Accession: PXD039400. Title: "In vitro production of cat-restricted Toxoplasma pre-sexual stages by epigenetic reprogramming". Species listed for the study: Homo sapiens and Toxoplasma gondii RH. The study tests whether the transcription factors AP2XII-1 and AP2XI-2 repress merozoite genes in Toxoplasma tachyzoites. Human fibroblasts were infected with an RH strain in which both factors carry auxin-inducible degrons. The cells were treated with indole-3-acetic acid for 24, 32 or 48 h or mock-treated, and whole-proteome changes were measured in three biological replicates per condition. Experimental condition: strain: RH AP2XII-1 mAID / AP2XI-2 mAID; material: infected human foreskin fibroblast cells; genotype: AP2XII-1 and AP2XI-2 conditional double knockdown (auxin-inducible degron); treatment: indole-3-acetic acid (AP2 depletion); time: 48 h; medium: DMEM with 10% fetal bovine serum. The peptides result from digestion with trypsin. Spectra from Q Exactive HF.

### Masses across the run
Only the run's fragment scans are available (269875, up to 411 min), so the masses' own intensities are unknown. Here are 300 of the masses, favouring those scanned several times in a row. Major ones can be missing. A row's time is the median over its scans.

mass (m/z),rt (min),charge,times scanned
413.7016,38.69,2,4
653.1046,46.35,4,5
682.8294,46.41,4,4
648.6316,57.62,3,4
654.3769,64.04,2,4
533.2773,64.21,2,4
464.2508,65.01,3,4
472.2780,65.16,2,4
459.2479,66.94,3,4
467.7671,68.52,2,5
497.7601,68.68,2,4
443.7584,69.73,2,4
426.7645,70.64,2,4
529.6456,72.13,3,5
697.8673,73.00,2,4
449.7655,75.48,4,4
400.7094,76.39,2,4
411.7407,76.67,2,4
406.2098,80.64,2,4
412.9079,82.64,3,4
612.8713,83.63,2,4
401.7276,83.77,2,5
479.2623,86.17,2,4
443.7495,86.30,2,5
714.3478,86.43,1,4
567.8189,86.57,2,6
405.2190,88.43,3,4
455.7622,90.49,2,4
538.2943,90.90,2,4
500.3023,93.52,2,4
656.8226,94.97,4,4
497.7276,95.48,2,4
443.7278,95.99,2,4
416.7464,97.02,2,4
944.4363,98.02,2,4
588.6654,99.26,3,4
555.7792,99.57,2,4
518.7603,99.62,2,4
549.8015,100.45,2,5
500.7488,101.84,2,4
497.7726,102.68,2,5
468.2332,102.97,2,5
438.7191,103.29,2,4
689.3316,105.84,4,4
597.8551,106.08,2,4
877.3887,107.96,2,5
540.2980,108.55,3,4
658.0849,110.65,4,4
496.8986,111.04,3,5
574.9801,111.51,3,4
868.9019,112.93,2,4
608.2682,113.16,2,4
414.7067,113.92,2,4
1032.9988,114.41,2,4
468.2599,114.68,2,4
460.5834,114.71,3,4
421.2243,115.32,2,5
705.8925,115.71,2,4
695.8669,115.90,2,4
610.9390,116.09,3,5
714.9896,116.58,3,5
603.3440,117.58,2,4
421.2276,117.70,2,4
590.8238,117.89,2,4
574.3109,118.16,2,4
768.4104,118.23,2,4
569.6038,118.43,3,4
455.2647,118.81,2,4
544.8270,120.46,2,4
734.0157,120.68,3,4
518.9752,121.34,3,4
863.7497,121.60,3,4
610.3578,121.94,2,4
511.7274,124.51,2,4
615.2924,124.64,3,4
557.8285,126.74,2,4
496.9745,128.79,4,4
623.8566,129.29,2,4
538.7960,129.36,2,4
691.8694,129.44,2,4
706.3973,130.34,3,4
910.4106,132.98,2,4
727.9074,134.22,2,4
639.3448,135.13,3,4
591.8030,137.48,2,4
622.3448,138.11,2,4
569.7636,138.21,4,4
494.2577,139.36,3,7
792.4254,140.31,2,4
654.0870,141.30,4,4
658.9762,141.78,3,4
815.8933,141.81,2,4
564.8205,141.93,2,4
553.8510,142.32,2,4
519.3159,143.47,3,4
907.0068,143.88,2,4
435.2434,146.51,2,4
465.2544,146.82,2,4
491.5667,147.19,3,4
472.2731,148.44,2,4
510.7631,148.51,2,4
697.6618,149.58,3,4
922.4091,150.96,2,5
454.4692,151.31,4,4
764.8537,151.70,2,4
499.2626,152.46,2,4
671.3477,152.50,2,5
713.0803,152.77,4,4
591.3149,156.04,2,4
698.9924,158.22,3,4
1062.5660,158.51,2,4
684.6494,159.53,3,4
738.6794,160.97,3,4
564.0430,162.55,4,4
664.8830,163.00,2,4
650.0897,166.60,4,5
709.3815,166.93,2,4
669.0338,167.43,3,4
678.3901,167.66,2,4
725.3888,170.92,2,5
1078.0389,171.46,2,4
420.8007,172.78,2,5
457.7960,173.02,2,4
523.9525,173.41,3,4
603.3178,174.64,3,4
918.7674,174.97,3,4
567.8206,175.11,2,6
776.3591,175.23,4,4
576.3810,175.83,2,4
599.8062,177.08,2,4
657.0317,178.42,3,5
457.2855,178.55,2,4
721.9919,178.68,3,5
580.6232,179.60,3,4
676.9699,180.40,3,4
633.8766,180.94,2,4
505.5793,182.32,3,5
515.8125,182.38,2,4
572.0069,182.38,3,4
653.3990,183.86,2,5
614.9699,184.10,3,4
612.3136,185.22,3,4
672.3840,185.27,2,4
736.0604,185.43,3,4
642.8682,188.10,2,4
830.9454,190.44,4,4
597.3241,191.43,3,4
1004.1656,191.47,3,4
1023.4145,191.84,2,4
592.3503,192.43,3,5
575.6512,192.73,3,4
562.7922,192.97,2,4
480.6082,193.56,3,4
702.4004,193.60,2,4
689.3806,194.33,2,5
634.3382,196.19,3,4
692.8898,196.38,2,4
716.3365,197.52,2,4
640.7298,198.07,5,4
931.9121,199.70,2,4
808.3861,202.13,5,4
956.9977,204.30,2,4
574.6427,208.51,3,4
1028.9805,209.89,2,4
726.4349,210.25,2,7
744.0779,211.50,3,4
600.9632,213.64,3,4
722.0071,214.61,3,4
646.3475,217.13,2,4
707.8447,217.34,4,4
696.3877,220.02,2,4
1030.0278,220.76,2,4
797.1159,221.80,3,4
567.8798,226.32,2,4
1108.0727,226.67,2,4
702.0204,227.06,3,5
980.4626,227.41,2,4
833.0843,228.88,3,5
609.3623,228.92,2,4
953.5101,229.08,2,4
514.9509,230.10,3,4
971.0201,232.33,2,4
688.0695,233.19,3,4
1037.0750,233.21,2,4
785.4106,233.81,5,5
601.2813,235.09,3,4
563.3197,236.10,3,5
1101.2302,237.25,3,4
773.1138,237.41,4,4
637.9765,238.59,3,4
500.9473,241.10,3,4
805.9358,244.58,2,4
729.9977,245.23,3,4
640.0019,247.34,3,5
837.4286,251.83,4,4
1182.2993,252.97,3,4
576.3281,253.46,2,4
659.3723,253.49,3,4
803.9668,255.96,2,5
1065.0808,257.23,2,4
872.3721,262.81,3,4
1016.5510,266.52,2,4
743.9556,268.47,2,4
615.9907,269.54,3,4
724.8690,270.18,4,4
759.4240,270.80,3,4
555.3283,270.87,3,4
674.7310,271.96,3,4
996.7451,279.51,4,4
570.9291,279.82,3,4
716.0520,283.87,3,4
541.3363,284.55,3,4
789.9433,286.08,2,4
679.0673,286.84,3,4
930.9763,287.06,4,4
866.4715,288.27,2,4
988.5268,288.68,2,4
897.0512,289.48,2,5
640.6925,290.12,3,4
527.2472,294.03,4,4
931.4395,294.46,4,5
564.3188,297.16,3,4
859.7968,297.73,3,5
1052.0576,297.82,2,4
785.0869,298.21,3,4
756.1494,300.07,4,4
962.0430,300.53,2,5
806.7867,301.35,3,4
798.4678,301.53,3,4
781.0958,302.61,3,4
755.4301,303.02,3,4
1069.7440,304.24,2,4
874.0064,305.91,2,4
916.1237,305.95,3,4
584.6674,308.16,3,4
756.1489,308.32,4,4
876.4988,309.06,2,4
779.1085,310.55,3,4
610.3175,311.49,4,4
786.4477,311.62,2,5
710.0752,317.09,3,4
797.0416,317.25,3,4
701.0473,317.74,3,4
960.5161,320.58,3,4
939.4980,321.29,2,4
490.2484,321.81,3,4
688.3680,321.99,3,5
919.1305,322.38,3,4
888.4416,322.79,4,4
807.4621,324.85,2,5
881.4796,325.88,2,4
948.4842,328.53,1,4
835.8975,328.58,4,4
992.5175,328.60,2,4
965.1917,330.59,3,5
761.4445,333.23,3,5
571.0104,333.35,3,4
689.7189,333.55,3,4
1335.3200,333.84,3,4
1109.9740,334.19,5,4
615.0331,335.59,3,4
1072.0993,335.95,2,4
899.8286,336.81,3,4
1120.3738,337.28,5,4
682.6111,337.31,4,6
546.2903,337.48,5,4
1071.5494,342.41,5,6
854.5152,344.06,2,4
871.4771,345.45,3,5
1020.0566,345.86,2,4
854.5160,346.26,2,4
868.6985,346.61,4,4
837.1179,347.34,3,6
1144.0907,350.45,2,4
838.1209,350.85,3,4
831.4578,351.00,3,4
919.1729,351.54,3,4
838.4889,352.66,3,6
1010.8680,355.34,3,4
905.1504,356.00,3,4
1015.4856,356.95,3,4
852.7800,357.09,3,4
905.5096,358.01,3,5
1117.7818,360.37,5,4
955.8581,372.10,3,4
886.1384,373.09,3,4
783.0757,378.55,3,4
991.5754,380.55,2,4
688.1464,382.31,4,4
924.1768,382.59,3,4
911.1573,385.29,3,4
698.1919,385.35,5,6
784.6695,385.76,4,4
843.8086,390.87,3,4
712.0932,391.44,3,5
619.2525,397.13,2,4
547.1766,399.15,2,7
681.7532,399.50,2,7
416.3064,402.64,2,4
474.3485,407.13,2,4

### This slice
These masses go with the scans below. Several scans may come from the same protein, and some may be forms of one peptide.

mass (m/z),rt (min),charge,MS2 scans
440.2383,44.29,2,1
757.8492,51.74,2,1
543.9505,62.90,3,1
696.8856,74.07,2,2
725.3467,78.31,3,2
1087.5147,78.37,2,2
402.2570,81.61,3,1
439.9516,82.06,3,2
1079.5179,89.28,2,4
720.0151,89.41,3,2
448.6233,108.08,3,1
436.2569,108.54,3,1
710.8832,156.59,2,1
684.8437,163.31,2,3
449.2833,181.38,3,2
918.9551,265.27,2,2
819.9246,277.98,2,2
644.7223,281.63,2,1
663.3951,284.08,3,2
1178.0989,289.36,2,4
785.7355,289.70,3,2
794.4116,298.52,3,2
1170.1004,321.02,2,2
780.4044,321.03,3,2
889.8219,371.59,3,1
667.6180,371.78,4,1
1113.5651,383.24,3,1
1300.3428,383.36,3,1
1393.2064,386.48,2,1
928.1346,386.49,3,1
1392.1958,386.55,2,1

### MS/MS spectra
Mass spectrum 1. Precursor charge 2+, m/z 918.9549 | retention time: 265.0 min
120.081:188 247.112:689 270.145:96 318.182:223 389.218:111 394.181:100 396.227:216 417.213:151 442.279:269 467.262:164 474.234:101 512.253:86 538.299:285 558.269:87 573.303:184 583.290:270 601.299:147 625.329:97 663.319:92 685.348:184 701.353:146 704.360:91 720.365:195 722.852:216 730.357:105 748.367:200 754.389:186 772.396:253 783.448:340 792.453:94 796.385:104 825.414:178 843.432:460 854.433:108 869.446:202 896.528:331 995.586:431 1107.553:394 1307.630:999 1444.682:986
Labelled peaks: 120.08: imm F, 247.11: y2, 270.15: int PTA, 394.18: y3, 396.23: int PAVQ, 417.21: int FPTA, 467.26: int PAVQA, 474.23: b5, 538.30: int PAVQAA, 573.30: b6, 601.30: int PSFPTA, 663.32: y6, 701.35: b7, 754.39: b8-H2O, 772.40: b8, 825.41: b9-H2O, 843.43: b9
Call: SAFPAVQAAPSFPTAFPM
Est. probability: 90%

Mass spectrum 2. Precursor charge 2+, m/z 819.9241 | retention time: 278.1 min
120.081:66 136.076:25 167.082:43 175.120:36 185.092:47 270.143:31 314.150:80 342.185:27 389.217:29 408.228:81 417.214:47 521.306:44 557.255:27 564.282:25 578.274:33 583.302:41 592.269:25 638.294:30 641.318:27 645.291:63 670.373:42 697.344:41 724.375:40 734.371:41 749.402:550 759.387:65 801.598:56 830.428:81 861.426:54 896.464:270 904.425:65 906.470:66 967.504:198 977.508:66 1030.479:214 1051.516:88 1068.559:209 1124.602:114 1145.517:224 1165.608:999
Labelled peaks: 120.08: imm F, 167.08: int PS-H2O, 185.09: int PS, 270.14: int PTA, 342.19: int PMI, 408.23: y4, 417.21: int FPTA, 521.31: y5, 583.30: y11^2, 749.40: y7, 896.46: y8, 967.50: y9, 1051.52: y10-NH3, 1068.56: y10, 1165.61: y11
Call: AAPSFPTAFPMIFGGK
Est. probability: 90%

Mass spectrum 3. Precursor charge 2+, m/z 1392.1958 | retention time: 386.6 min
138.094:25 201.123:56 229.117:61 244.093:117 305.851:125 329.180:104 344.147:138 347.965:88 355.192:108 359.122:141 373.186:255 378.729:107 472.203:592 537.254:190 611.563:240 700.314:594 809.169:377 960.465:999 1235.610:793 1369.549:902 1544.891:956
Labelled peaks: 244.09: b3, 344.15: int DLD, 359.12: int DDQ, 373.19: int PFQ, 472.20: b5, 700.31: b7, 960.47: y8
Call: GADLDIDIPFQYLTFILNDDDQLK isolated at M+1
Est. probability: 55%
Not ruled out: GADLDIDIPFQ(deam)YLTFILNDDDQLK, 5%

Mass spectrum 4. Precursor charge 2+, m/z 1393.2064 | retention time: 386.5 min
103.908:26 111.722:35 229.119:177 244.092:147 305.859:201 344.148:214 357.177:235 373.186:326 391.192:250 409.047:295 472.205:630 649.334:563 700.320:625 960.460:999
Labelled peaks: 229.12: int DL, 244.09: b3, 344.15: int DLD, 357.18: b4, 373.19: int PFQ, 472.21: b5, 649.33: int PFQYL, 700.32: b7, 960.46: y8
Call: GADLDIDIPFQYLTFILNDDDQLK isolated at M+3
Est. probability: 60%

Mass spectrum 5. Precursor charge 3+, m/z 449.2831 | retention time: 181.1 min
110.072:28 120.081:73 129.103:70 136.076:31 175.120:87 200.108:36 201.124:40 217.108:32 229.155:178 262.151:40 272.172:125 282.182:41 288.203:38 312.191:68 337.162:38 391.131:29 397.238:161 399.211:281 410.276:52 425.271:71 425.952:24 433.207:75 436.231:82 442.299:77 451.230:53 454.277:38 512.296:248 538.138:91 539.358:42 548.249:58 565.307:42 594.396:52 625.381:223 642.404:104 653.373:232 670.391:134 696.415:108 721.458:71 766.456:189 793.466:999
Labelled peaks: 110.07: imm H, 175.12: y1, 200.11: y3^2, 262.15: y2, 282.18: int PAL, 312.19: b3, 397.24: y7^2, 399.21: y3, 410.28: int LKPA, 425.27: b4, 512.30: y4, 625.38: y5, 696.42: y6, 721.46: b7, 793.47: y7
Call: (fo)-LGLLKPALIHSR
Est. probability: 90%

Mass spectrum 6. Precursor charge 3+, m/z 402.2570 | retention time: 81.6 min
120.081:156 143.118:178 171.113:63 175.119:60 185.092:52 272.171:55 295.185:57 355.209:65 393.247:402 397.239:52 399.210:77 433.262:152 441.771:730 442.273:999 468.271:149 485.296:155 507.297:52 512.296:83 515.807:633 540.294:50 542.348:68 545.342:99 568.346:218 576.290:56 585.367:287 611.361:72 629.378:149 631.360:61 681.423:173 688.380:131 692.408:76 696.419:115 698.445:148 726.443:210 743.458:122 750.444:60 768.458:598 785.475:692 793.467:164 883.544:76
Relative to scan 5, the neutral mass is about 141.08 Da lighter. Shared peaks include that scan's y1, y3, y4, y6, y7 and y7^2. Moved by the same mass: scan 5's b3 to 171.11 (b2 here).
Labelled peaks: 143.12: a2, 171.11: b2, 175.12: y1, 397.24: y7^2, 399.21: y3, 512.30: y4, 696.42: y6, 793.47: y7
Call: GLLKPALIHSR
Est. probability: 85%

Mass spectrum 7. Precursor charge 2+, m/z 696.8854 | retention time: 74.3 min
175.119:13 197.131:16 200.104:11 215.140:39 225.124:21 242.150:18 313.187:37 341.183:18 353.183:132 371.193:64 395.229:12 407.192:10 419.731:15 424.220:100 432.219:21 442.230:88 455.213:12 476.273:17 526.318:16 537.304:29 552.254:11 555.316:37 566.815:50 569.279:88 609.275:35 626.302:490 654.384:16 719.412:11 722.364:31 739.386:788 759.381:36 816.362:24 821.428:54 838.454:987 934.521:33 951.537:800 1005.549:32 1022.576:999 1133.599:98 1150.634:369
Labelled peaks: 175.12: y1, 200.10: int QA, 215.14: a2, 225.12: b2-H2O, 242.15: int LQ, 313.19: int LQA, 353.18: b3-H2O, 371.19: b3, 419.73: y7^2, 424.22: b4-H2O, 432.22: y3, 442.23: b4, 476.27: y8^2, 537.30: b5-H2O, 552.25: y4-NH3, 555.32: b5, 566.82: y10-H2O^2, 569.28: y4, 609.28: y5-NH3, 626.30: y5, 654.38: b6, 722.36: y6-NH3, 739.39: y6, 821.43: y7-NH3, 838.45: y7, 934.52: y8-NH3, 951.54: y8, 1005.55: y9-NH3, 1022.58: y9, 1133.60: y10-NH3, 1150.63: y10
Call: ELQALVLGHQER
Est. probability: 99%

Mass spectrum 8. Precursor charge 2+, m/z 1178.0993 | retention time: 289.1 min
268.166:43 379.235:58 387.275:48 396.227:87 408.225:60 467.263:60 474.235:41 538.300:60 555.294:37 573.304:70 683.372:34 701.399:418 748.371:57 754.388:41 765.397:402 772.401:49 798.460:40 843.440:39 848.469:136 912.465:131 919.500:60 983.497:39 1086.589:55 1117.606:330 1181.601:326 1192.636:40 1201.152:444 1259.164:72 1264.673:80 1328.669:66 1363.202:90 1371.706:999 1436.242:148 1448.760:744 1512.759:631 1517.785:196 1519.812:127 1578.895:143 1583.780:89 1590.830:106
Compared with scan 1, the neutral mass is about 518.29 Da heavier. Recurring here: that scan's b5, b6, b8 and b9. Shifted by that mass: that scan's y2 to 765.40 (y7 here), y3 to 912.47 (y8 here), y6 to 1181.60 (y11 here).
Labelled peaks: 268.17: int PAV, 396.23: int PAVQ, 408.23: y4, 467.26: int PAVQA, 474.24: b5, 538.30: int PAVQAA, 555.29: b6-H2O, 573.30: b6, 701.40: y7-CH4SO, 748.37: y7-NH3, 754.39: b8-H2O, 765.40: y7, 772.40: b8, 843.44: b9, 848.47: y8-CH4SO, 912.47: y8, 919.50: y9-CH4SO, 983.50: y9, 1117.61: y11-CH4SO, 1181.60: y11, 1264.67: y12-CH4SO, 1328.67: y12, 1448.76: y14-CH4SO, 1512.76: y14, 1583.78: y15, 1590.83: y16-CH4SO
Call: SAFPAVQAAPSFPTAFPM(ox)IFGGK
Est. probability: 90%

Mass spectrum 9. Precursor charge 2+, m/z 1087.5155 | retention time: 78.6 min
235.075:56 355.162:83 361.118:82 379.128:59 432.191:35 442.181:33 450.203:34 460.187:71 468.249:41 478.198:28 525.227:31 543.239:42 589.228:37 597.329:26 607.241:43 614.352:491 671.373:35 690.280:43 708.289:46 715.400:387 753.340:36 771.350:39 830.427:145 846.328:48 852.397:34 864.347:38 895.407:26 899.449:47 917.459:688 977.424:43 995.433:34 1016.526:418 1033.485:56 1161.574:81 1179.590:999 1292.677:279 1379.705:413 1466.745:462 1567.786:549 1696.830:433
Labelled peaks: 235.08: b2, 355.16: int PEQ, 361.12: b4-H2O, 379.13: b4, 450.20: a5, 460.19: b5-H2O, 468.25: int PEQI, 478.20: b5, 543.24: b6-CH4SO, 589.23: b6-H2O, 597.33: y5-NH3, 607.24: b6, 614.35: y5, 690.28: b7-H2O, 708.29: b7, 715.40: y6, 830.43: y7, 864.35: b9-H2O, 899.45: y8-H2O, 917.46: y8, 977.42: b10-H2O, 995.43: b10, 1016.53: y9, 1161.57: y10-H2O, 1179.59: y10, 1292.68: y11, 1379.71: y12, 1466.75: y13, 1567.79: y14, 1696.83: y15
Call: M(ox)SGSVETSSIYVSDTPEQIK
Est. probability: 99%

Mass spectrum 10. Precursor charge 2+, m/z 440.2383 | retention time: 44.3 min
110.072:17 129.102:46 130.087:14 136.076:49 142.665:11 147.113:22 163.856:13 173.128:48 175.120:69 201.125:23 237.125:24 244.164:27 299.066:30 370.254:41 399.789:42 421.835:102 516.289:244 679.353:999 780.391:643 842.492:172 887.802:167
Labelled peaks: 136.08: imm Y, 173.13: a2, 175.12: y1, 201.13: b2, 516.29: y4, 679.35: y5, 780.39: y6
Call: VTYNQVR
Est. probability: 80%

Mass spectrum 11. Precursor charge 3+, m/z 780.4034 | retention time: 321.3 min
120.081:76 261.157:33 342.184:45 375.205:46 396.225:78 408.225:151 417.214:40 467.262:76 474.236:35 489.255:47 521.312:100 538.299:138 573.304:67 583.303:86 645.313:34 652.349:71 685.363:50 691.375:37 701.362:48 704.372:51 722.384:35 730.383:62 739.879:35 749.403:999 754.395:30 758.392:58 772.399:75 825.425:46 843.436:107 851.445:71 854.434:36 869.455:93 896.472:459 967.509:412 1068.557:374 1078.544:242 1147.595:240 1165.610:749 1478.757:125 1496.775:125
Against scan 8, this peptide measures about 16.00 Da lighter. Recurring here: scan 8's b5, b6, b8, b9 and y4. Moved by the same mass: that scan's y7 to 749.40, y8 to 896.47, y9 to 967.51, y11 to 1165.61, y14 to 1496.78.
Labelled peaks: 120.08: imm F, 261.16: y3, 342.18: int PMI, 375.21: y7^2, 396.23: int PAVQ, 408.23: y4, 417.21: int FPTA, 467.26: int PAVQA, 474.24: b5, 489.26: int FPMI, 521.31: y5, 538.30: int PAVQAA, 573.30: b6, 583.30: y11^2, 652.35: y6, 701.36: b7, 739.88: y14-H2O^2, 749.40: y7, 754.40: b8-H2O, 772.40: b8, 825.43: b9-H2O, 843.44: b9, 896.47: y8, 967.51: y9, 1068.56: y10, 1147.60: y11-H2O, 1165.61: y11, 1478.76: y14-H2O, 1496.78: y14
Call: SAFPAVQAAPSFPTAFPMIFGGK
Est. probability: 99%

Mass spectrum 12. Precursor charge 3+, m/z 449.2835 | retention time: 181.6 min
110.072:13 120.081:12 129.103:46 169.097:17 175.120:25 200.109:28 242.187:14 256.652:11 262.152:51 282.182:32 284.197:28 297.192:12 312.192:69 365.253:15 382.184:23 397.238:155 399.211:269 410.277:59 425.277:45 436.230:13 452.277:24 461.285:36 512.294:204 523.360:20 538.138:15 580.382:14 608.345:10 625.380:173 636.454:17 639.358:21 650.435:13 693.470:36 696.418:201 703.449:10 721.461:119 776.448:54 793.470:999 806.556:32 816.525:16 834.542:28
Same precursor as scan 5. The peaks in common include that scan's y2, y3, y3^2, y4, y5, y6, y7 and y7^2.
Labelled peaks: 110.07: imm H, 169.10: int PA, 175.12: y1, 200.11: y3^2, 242.19: int LK, 256.65: y4^2, 262.15: y2, 282.18: int PAL, 284.20: a3, 297.19: int KPA, 312.19: b3, 382.18: y3-NH3, 397.24: y7^2, 399.21: y3, 410.28: int LKPA, 425.28: b4, 452.28: y8-H2O^2, 461.29: y8^2, 512.29: y4, 625.38: y5, 693.47: a7, 696.42: y6, 703.45: b7-H2O, 721.46: b7, 776.45: y7-NH3, 793.47: y7, 806.56: a8, 834.54: b8
Call: (fo)-LGLLKPALIHSR
Est. probability: 90%

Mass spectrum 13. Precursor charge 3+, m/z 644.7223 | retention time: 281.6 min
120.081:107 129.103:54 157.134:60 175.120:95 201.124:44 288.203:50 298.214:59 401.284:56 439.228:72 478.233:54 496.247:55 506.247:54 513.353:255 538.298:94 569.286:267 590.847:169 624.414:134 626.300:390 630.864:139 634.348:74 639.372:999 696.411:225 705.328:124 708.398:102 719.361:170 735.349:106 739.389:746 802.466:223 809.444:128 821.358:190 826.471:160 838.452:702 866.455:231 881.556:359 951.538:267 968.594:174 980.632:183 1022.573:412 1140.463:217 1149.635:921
Labelled peaks: 157.13: a2, 175.12: y1, 298.21: b3, 569.29: y4, 626.30: y5, 739.39: y6, 838.45: y7, 951.54: y8, 980.63: b9, 1022.57: y9
Call: AILIKELQALVLGHQER isolated at M+1
Est. probability: 99%

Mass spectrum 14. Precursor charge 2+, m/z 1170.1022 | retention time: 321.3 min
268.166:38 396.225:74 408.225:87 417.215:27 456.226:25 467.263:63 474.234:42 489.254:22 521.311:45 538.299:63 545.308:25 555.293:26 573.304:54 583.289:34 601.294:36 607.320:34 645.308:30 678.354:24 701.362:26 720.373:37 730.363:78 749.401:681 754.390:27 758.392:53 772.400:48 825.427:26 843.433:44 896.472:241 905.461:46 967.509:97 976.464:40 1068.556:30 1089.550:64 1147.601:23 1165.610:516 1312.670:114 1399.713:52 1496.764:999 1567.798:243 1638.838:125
The same neutral mass as scan 11, at another charge and at about the same time. Recurring here: scan 11's y4, y5, y7, y8, y9, y10, y11 and y14.
Labelled peaks: 268.17: int PAV, 396.23: int PAVQ, 408.23: y4, 417.22: int FPTA, 456.23: b5-H2O, 467.26: int PAVQA, 474.23: b5, 489.25: int FPMI, 521.31: y5, 538.30: int PAVQAA, 545.31: a6, 555.29: b6-H2O, 573.30: b6, 645.31: int PTAFPM, 701.36: b7, 749.40: y7, 754.39: b8-H2O, 772.40: b8, 825.43: b9-H2O, 843.43: b9, 896.47: y8, 967.51: y9, 1068.56: y10, 1147.60: y11-H2O, 1165.61: y11, 1312.67: y12, 1399.71: y13, 1496.76: y14, 1567.80: y15, 1638.84: y16
Call: SAFPAVQAAPSFPTAFPMIFGGK
Est. probability: 99%

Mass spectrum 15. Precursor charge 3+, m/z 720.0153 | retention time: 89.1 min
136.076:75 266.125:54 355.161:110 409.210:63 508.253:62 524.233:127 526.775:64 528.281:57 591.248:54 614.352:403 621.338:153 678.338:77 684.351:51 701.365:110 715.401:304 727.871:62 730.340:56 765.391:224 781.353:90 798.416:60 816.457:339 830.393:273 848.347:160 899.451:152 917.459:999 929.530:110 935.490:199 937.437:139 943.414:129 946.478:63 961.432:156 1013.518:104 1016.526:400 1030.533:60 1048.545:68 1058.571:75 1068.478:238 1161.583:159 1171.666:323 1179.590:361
Against scan 9, the neutral mass is about 15.99 Da lighter. Shared peaks include that scan's y5, y6, y8, y9 and y10. Moved by the same mass: that scan's b6 to 591.25.
Labelled peaks: 136.08: imm Y, 355.16: int PEQ, 591.25: b6, 614.35: y5, 715.40: y6, 848.35: b9-H2O, 899.45: y8-H2O, 917.46: y8, 961.43: b10-H2O, 1016.53: y9, 1161.58: y10-H2O, 1179.59: y10
Call: MSGSVETSSIYVSDTPEQIK
Est. probability: 90%

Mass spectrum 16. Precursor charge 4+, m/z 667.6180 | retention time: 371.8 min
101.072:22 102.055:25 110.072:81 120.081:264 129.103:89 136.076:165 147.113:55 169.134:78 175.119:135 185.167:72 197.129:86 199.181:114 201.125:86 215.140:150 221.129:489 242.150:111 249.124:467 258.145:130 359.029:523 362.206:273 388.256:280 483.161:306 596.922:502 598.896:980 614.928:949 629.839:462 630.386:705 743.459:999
Labelled peaks: 101.07: imm Q, 102.06: imm E, 110.07: imm H, 120.08: imm F, 129.10: y1-H2O, 136.08: imm Y, 147.11: y1, 169.13: int PV-CO, 197.13: int PV, 201.13: int LS, 221.13: a2, 242.15: int IQ, 249.12: b2, 258.15: y2-NH3, 362.21: b3, 388.26: y3, 630.39: y5, 743.46: y6
Call: TFIFSDLSYIQHLYPVILEIQK
Est. probability: 90%

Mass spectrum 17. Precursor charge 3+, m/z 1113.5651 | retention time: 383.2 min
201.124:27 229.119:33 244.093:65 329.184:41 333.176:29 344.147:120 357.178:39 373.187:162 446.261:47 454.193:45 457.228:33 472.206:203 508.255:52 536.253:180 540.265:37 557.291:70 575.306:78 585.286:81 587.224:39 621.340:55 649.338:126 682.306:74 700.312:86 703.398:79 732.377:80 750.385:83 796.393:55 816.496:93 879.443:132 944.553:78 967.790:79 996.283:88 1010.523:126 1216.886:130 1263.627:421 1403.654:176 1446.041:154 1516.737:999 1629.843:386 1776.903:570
Labelled peaks: 201.12: int DL-CO, 229.12: int DL, 244.09: b3, 329.18: a4, 333.18: y3, 344.15: int DLD, 357.18: b4, 373.19: int PFQ, 446.26: y4, 454.19: b5-H2O, 457.23: int DLDI, 472.21: b5, 536.25: int PFQY, 557.29: y5-H2O, 575.31: y5, 585.29: b6, 649.34: int PFQYL, 682.31: b7-H2O, 700.31: b7, 703.40: y6, 750.39: int PFQYLT, 816.50: y7, 944.55: y8, 1263.63: y21^2, 1403.65: y12, 1516.74: y13, 1629.84: y14, 1776.90: y15
Call: GADLDIDIPFQYLTFILNDDDQLKEIGEK
Est. probability: 99%

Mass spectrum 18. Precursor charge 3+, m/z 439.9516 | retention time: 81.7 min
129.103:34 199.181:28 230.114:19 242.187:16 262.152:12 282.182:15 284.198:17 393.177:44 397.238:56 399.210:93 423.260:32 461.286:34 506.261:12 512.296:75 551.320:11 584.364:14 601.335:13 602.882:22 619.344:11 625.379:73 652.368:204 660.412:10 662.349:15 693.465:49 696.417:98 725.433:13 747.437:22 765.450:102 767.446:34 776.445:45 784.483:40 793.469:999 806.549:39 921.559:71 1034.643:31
Compared with scan 5, this peptide measures about 27.99 Da lighter. The peaks in common include that scan's y2, y3, y4, y5, y6, y7 and y7^2. Shifted by that mass: scan 5's b3 to 284.20, b7 to 693.47.
Labelled peaks: 242.19: int LK, 262.15: y2, 282.18: int PAL, 284.20: b3, 397.24: y7^2, 399.21: y3, 461.29: y8^2, 512.30: y4, 602.88: y11^2, 625.38: y5, 693.47: b7, 696.42: y6, 776.45: y7-NH3, 793.47: y7, 806.55: b8, 921.56: y8, 1034.64: y9
Call: LGLLKPALIHSR
Est. probability: 99%
Looks chimeric with: LLTQYLK/2 at m/z 439.77, with 423.26: y3, 551.32: y4, 619.34: b5, 652.37: y5, 765.45: y6

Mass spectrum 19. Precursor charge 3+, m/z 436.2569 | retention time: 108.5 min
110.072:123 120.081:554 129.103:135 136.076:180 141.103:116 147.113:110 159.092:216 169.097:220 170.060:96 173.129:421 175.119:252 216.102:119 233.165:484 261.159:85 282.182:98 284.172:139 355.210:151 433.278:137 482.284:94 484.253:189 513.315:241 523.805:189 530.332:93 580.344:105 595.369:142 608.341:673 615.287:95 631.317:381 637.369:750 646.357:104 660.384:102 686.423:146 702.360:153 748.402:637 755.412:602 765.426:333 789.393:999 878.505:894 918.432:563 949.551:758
Labelled peaks: 120.08: imm F, 129.10: y1-H2O, 141.10: int PA-CO, 147.11: y1, 169.10: int PA, 233.17: a2, 261.16: b2, 282.18: int IPA, 433.28: y3, 523.81: y9^2, 580.34: y4, 637.37: y5, 748.40: y6-NH3, 765.43: y6, 878.51: y7, 949.55: y8
Call: FIPALQGFK(cam)TK
Est. probability: 75%

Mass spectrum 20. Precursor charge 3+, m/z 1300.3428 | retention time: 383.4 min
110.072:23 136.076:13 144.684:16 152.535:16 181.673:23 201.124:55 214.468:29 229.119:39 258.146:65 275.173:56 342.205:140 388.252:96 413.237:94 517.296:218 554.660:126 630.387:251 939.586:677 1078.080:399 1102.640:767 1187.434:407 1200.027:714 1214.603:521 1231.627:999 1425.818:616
Labelled peaks: 110.07: imm H, 136.08: imm Y, 201.12: a2, 229.12: b2, 258.15: y2-NH3, 275.17: y2, 342.21: b3, 388.25: y3, 413.24: b4, 517.30: y4, 630.39: y5, 939.59: y8, 1102.64: y9
Call: DIIAC(cam)GFDPDKTFIFSDLSYIQHLYPVILEIQK
Est. probability: 90%

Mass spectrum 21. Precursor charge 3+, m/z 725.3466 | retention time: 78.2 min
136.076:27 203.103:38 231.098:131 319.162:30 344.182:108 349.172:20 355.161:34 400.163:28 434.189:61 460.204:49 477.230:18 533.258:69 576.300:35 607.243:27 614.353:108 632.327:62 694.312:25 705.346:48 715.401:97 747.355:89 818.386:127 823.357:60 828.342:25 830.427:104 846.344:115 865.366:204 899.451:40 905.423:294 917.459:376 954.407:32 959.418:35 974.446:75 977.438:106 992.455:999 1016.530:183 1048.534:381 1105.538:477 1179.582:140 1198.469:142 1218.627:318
The same neutral mass as scan 9, at another charge and at about the same time. The peaks in common include scan 9's b6, y5, y6, y7, y8 and y9.
Labelled peaks: 136.08: imm Y, 355.16: int PEQ, 607.24: b6, 614.35: y5, 715.40: y6, 830.43: y7, 899.45: y8-H2O, 917.46: y8, 1016.53: y9
Call: M(ox)SGSVETSSIYVSDTPEQIK
Est. probability: 90%
Looks chimeric with: TELLSSADVVDGDK/2 at m/z 724.86, with 231.10: b2, 319.16: y3, 344.18: b3, 434.19: y4, 533.26: y5, 632.33: y6, 747.36: y7, 818.39: y8, 905.42: y9, 992.46: y10, 1105.54: y11, 1218.63: y12

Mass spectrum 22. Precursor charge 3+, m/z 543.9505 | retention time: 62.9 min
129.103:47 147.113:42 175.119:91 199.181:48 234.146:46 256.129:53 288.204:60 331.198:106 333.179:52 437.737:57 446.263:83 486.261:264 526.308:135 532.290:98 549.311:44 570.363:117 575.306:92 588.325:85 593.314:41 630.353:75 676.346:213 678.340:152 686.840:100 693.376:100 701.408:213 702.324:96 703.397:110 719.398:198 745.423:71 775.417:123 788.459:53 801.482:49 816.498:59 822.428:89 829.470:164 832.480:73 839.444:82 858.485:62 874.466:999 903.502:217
Compared with scan 17, the neutral mass is about 1708.84 Da lighter. Recurring here: that scan's y3, y4, y5 and y6.
Labelled peaks: 129.10: y1-H2O, 147.11: y1, 199.18: a2, 333.18: y3, 446.26: y4, 575.31: y5, 703.40: y6
Call: ILNDDDQLKEIGEK
Est. probability: 90%

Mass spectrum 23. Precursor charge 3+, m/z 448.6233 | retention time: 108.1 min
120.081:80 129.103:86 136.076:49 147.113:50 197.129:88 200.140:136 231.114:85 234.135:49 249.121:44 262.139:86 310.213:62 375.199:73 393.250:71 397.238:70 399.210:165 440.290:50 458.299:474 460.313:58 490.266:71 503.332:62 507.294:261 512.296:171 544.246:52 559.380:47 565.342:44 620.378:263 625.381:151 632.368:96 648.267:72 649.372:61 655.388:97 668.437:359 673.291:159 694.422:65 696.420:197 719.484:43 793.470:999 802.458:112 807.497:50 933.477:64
Compared with scan 18, this peptide measures about 26.02 Da heavier. The peaks in common include that scan's y3, y4, y5, y6, y7 and y7^2. Moved by the same mass: that scan's b3 to 310.21, b7 to 719.48.
Labelled peaks: 197.13: b2, 310.21: b3, 397.24: y7^2, 399.21: y3, 512.30: y4, 625.38: y5, 696.42: y6, 719.48: b7, 793.47: y7
Call: (+26)-LGLLKPALIHSR
Est. probability: 85%

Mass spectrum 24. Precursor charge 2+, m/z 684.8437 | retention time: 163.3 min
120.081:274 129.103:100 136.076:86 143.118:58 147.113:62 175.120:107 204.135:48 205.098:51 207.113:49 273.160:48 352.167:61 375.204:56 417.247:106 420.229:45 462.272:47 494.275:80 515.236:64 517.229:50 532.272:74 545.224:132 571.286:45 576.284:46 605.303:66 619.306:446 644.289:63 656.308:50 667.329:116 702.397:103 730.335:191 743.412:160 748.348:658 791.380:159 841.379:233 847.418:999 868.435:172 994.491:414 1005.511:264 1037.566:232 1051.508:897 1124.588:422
Labelled peaks: 120.08: imm F, 129.10: y1-H2O, 143.12: a2, 147.11: y1, 204.14: y2, 205.10: int FG, 352.17: int FGF, 375.20: b4, 417.25: y4, 532.27: y5, 619.31: y6, 730.34: y7-H2O, 748.35: y7, 847.42: y8, 994.49: y9, 1051.51: y10
Call: GLFGFVESDNVGK
Est. probability: 99%

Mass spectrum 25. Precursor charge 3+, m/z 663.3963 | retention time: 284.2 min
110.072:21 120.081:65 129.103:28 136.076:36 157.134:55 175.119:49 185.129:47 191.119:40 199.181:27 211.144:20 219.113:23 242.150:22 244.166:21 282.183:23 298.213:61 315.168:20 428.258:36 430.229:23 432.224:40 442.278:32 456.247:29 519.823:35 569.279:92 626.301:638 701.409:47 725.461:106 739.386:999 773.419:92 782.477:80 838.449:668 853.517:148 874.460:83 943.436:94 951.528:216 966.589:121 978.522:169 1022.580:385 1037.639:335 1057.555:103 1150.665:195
Against scan 7, the neutral mass is about 595.41 Da heavier. Recurring here: that scan's y1, y3, y4, y5, y6, y7, y8 and y9. Shifted by that mass: scan 7's b3 to 966.59 (b8 here), b4 to 1037.64 (b9 here).
Labelled peaks: 110.07: imm H, 157.13: a2, 175.12: y1, 185.13: b2, 242.15: int LQ, 298.21: b3, 315.17: int K(cam)E, 432.22: y3, 569.28: y4, 626.30: y5, 725.46: b6, 739.39: y6, 838.45: y7, 951.53: y8, 966.59: b8, 1022.58: y9, 1037.64: b9
Call: AILIK(cam)ELQALVLGHQER
Est. probability: 70%

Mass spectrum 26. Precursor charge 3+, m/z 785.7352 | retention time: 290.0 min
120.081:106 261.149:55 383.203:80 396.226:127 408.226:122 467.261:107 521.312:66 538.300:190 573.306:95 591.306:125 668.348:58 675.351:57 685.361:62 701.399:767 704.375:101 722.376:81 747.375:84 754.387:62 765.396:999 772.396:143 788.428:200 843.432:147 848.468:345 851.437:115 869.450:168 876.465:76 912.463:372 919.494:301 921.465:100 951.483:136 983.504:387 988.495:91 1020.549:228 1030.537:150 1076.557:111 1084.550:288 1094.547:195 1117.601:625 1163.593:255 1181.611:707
Same neutral mass as scan 8, at another charge. Shared peaks include scan 8's b6, b8, b9, y4, y7, y8, y9 and y11.
Labelled peaks: 120.08: imm F, 383.20: y7^2, 396.23: int PAVQ, 408.23: y4, 467.26: int PAVQA, 521.31: y5, 538.30: int PAVQAA, 573.31: b6, 591.31: y11^2, 668.35: y6, 701.40: y7-CH4SO, 754.39: b8-H2O, 765.40: y7, 772.40: b8, 843.43: b9, 848.47: y8-CH4SO, 912.46: y8, 983.50: y9, 1020.55: y10-CH4SO, 1084.55: y10, 1117.60: y11-CH4SO, 1163.59: y11-H2O, 1181.61: y11
Call: SAFPAVQAAPSFPTAFPM(ox)IFGGK
Est. probability: 99%

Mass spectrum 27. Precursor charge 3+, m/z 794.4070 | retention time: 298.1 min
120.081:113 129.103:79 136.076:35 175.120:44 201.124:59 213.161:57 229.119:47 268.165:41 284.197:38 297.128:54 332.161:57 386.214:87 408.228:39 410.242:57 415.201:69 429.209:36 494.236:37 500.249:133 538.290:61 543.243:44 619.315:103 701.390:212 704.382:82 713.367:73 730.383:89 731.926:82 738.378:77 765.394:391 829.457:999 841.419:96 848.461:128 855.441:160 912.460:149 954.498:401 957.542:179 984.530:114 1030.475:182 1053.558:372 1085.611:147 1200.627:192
Labelled peaks: 120.08: imm F, 129.10: y1-H2O, 268.17: int PAV, 332.16: b3, 408.23: y4, 429.21: b4, 500.25: b5, 765.39: y7, 848.46: y8-CH4SO, 912.46: y8
Call: (+26)-SAFPAVQAAPSFPTAFPM(ox)IFGGK
Est. probability: 35%

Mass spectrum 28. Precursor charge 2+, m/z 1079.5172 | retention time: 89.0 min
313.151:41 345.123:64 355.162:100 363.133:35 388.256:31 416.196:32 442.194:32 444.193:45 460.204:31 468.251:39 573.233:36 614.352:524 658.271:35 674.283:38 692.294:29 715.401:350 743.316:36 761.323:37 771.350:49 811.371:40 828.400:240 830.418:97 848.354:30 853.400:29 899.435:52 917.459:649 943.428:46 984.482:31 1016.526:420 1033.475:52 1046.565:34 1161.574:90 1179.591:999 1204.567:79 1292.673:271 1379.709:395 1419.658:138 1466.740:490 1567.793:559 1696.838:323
The same neutral mass as scan 15, in a different charge state and at about the same time. Recurring here: that scan's y5, y6, y8, y9 and y10.
Labelled peaks: 345.12: b4-H2O, 355.16: int PEQ, 363.13: b4, 388.26: y3, 444.19: b5-H2O, 573.23: b6-H2O, 614.35: y5, 674.28: b7-H2O, 692.29: b7, 715.40: y6, 761.32: b8-H2O, 830.42: y7, 848.35: b9-H2O, 917.46: y8, 1016.53: y9, 1161.57: y10-H2O, 1179.59: y10, 1292.67: y11, 1379.71: y12, 1466.74: y13, 1567.79: y14, 1696.84: y15
Call: MSGSVETSSIYVSDTPEQIK
Est. probability: 99%

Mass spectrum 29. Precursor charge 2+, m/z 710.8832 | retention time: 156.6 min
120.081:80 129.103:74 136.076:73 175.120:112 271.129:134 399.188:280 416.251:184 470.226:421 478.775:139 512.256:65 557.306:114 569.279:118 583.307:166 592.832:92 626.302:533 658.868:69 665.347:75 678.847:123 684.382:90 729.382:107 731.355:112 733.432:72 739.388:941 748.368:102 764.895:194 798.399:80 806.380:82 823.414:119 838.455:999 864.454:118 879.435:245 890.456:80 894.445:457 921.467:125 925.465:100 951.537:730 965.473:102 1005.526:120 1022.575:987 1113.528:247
Relative to scan 7, the neutral mass is about 28.00 Da heavier. The peaks in common include that scan's y1, y4, y5, y6, y7, y8 and y9. Moved by the same mass: scan 7's b3 to 399.19, b4 to 470.23, b5 to 583.31.
Labelled peaks: 175.12: y1, 271.13: b2, 399.19: b3, 470.23: b4, 569.28: y4, 583.31: b5, 626.30: y5, 665.35: b6-NH3, 739.39: y6, 838.46: y7, 951.54: y8, 1022.58: y9
Call: (fo)-ELQALVLGHQER
Est. probability: 90%

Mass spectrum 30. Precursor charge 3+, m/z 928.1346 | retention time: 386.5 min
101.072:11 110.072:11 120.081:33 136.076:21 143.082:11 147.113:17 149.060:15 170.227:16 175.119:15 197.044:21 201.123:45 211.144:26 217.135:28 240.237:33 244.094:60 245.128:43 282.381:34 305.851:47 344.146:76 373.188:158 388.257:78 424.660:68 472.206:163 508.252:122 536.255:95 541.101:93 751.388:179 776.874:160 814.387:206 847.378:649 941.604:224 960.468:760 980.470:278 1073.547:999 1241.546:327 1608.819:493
Compared with scan 17, this peptide measures about 556.29 Da lighter. Shared peaks include scan 17's b3 and b5. Shifted by that mass: scan 17's y8 to 388.26 (y3 here), y12 to 847.38 (y7 here), y13 to 960.47 (y8 here), y14 to 1073.55 (y9 here).
Labelled peaks: 101.07: a2, 120.08: imm F, 136.08: imm Y, 147.11: y1, 211.14: int IP, 217.14: int PF-CO, 244.09: b3, 245.13: int PF, 344.15: int DLD, 373.19: int PFQ, 388.26: y3, 472.21: b5, 536.26: int PFQY, 847.38: y7, 960.47: y8, 1073.55: y9
Call: GADLDIDIPFQYLTFILNDDDQLK
Est. probability: 90%

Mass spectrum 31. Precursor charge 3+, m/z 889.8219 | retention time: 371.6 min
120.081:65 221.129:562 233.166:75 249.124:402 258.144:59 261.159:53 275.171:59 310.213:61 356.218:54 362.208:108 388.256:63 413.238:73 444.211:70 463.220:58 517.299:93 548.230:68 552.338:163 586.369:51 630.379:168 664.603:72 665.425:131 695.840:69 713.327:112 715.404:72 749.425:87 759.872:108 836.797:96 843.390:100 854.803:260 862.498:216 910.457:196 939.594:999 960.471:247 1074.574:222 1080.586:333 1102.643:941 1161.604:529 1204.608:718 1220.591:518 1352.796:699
Same neutral mass as scan 16, at another charge and at about the same time. Shared peaks include that scan's b2, b3, y3 and y5.
Labelled peaks: 120.08: imm F, 221.13: a2, 233.17: int FI-CO, 249.12: b2, 258.14: y2-NH3, 261.16: int FI, 275.17: y2, 310.21: int PVI, 356.22: int ILE, 362.21: b3, 388.26: y3, 463.22: int IFSD, 517.30: y4, 552.34: int PVILE, 630.38: y5, 665.43: int PVILEI, 939.59: y8, 1102.64: y9, 1352.80: y11
Call: TFIFSDLSYIQHLYPVILEIQK
Est. probability: 90%

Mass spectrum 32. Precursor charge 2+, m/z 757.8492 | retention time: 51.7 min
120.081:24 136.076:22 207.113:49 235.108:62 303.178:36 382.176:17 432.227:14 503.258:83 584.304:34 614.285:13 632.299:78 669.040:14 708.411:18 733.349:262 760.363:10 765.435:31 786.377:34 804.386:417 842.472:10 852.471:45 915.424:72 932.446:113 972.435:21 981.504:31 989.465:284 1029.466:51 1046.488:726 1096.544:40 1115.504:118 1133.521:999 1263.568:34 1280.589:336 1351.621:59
Labelled peaks: 120.08: imm F, 136.08: imm Y, 207.11: a2, 235.11: b2, 303.18: y2, 382.18: b3, 503.26: y4, 614.29: y5-H2O, 632.30: y5, 733.35: y6, 786.38: y7-H2O, 804.39: y7, 915.42: y8-NH3, 932.45: y8, 972.44: y9-NH3, 989.47: y9, 1029.47: y10-NH3, 1046.49: y10, 1115.50: y11-H2O, 1133.52: y11, 1263.57: y12-NH3, 1280.59: y12, 1351.62: y13
Call: YAFSGGQATEAEQR
Est. probability: 99%

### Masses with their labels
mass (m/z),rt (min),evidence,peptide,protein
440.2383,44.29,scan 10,VTYNQVR (uncertain),"Tryptophan--tRNA ligase, cytoplasmic (B9PU09), if the peptide is right"
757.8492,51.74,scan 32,YAFSGGQATEAEQR,"Tryptophan--tRNA ligase, cytoplasmic (B9PU09)"
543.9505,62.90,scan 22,ILNDDDQLKEIGEK,"Tryptophan--tRNA ligase, cytoplasmic (B9PU09)"
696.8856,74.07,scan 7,ELQALVLGHQER,"Tryptophan--tRNA ligase, cytoplasmic (B9PU09)"
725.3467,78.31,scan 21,M(ox)SGSVETSSIYVSDTPEQIK,"Tryptophan--tRNA ligase, cytoplasmic (B9PU09)"
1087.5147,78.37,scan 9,M(ox)SGSVETSSIYVSDTPEQIK,"Tryptophan--tRNA ligase, cytoplasmic (B9PU09)"
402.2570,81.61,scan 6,GLLKPALIHSR,"Tryptophan--tRNA ligase, cytoplasmic (B9PU09)"
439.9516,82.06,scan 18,LGLLKPALIHSR,"Tryptophan--tRNA ligase, cytoplasmic (B9PU09)"
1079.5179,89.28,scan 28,MSGSVETSSIYVSDTPEQIK,"Tryptophan--tRNA ligase, cytoplasmic (B9PU09)"
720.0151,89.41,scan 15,MSGSVETSSIYVSDTPEQIK,"Tryptophan--tRNA ligase, cytoplasmic (B9PU09)"
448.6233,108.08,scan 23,(+26)-LGLLKPALIHSR,"Tryptophan--tRNA ligase, cytoplasmic (B9PU09)"
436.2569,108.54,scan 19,FIPALQGFK(cam)TK (uncertain),"Tryptophan--tRNA ligase, cytoplasmic (B9PU09), if the peptide is right"
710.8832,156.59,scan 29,(fo)-ELQALVLGHQER,"Tryptophan--tRNA ligase, cytoplasmic (B9PU09)"
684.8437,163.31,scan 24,GLFGFVESDNVGK,"Tryptophan--tRNA ligase, cytoplasmic (B9PU09)"
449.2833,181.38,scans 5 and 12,(fo)-LGLLKPALIHSR,"Tryptophan--tRNA ligase, cytoplasmic (B9PU09)"
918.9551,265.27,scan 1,SAFPAVQAAPSFPTAFPM,"Tryptophan--tRNA ligase, cytoplasmic (B9PU09)"
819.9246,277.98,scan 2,AAPSFPTAFPMIFGGK,"Tryptophan--tRNA ligase, cytoplasmic (B9PU09)"
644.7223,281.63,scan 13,AILIKELQALVLGHQER isolated at M+1,"Tryptophan--tRNA ligase, cytoplasmic (B9PU09)"
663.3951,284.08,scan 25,AILIK(cam)ELQALVLGHQER (uncertain),"Tryptophan--tRNA ligase, cytoplasmic (B9PU09), if the peptide is right"
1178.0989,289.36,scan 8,SAFPAVQAAPSFPTAFPM(ox)IFGGK,"Tryptophan--tRNA ligase, cytoplasmic (B9PU09)"
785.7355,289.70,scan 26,SAFPAVQAAPSFPTAFPM(ox)IFGGK,"Tryptophan--tRNA ligase, cytoplasmic (B9PU09)"
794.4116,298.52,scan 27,(+26)-SAFPAVQAAPSFPTAFPM(ox)IFGGK (only a guess),"Tryptophan--tRNA ligase, cytoplasmic (B9PU09), if the peptide is right"
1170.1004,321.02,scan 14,SAFPAVQAAPSFPTAFPMIFGGK,"Tryptophan--tRNA ligase, cytoplasmic (B9PU09)"
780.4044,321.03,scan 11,SAFPAVQAAPSFPTAFPMIFGGK,"Tryptophan--tRNA ligase, cytoplasmic (B9PU09)"
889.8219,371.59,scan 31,TFIFSDLSYIQHLYPVILEIQK,"Tryptophan--tRNA ligase, cytoplasmic (B9PU09)"
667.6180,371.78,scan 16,TFIFSDLSYIQHLYPVILEIQK,"Tryptophan--tRNA ligase, cytoplasmic (B9PU09)"
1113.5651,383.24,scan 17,GADLDIDIPFQYLTFILNDDDQLKEIGEK,"Tryptophan--tRNA ligase, cytoplasmic (B9PU09)"
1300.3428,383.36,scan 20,DIIAC(cam)GFDPDKTFIFSDLSYIQHLYPVILEIQK,"Tryptophan--tRNA ligase, cytoplasmic (B9PU09)"
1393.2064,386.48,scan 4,GADLDIDIPFQYLTFILNDDDQLK isolated at M+3 (uncertain),"Tryptophan--tRNA ligase, cytoplasmic (B9PU09), if the peptide is right"
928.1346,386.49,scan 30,GADLDIDIPFQYLTFILNDDDQLK,"Tryptophan--tRNA ligase, cytoplasmic (B9PU09)"
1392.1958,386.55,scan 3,GADLDIDIPFQYLTFILNDDDQLK isolated at M+1 (uncertain),"Tryptophan--tRNA ligase, cytoplasmic (B9PU09), if the peptide is right"

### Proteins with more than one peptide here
- Scans 1, 2, 5, 6, 7, 8, 9, 11, 12, 13, 14, 15, 16, 17, 18, 20, 21, 22, 23, 24, 26, 28, 29, 30, 31 and 32: 15 peptides of Tryptophan--tRNA ligase, cytoplasmic (TGVEG_288360, B9PU09, Toxoplasma gondii). These scans cover residues 440-472, 481-516, 543-554, 566-585, 591-604, 607-635 and 648-664 of its 689 residues. Scans 3, 4, 10, 19, 25 and 27 may belong here too.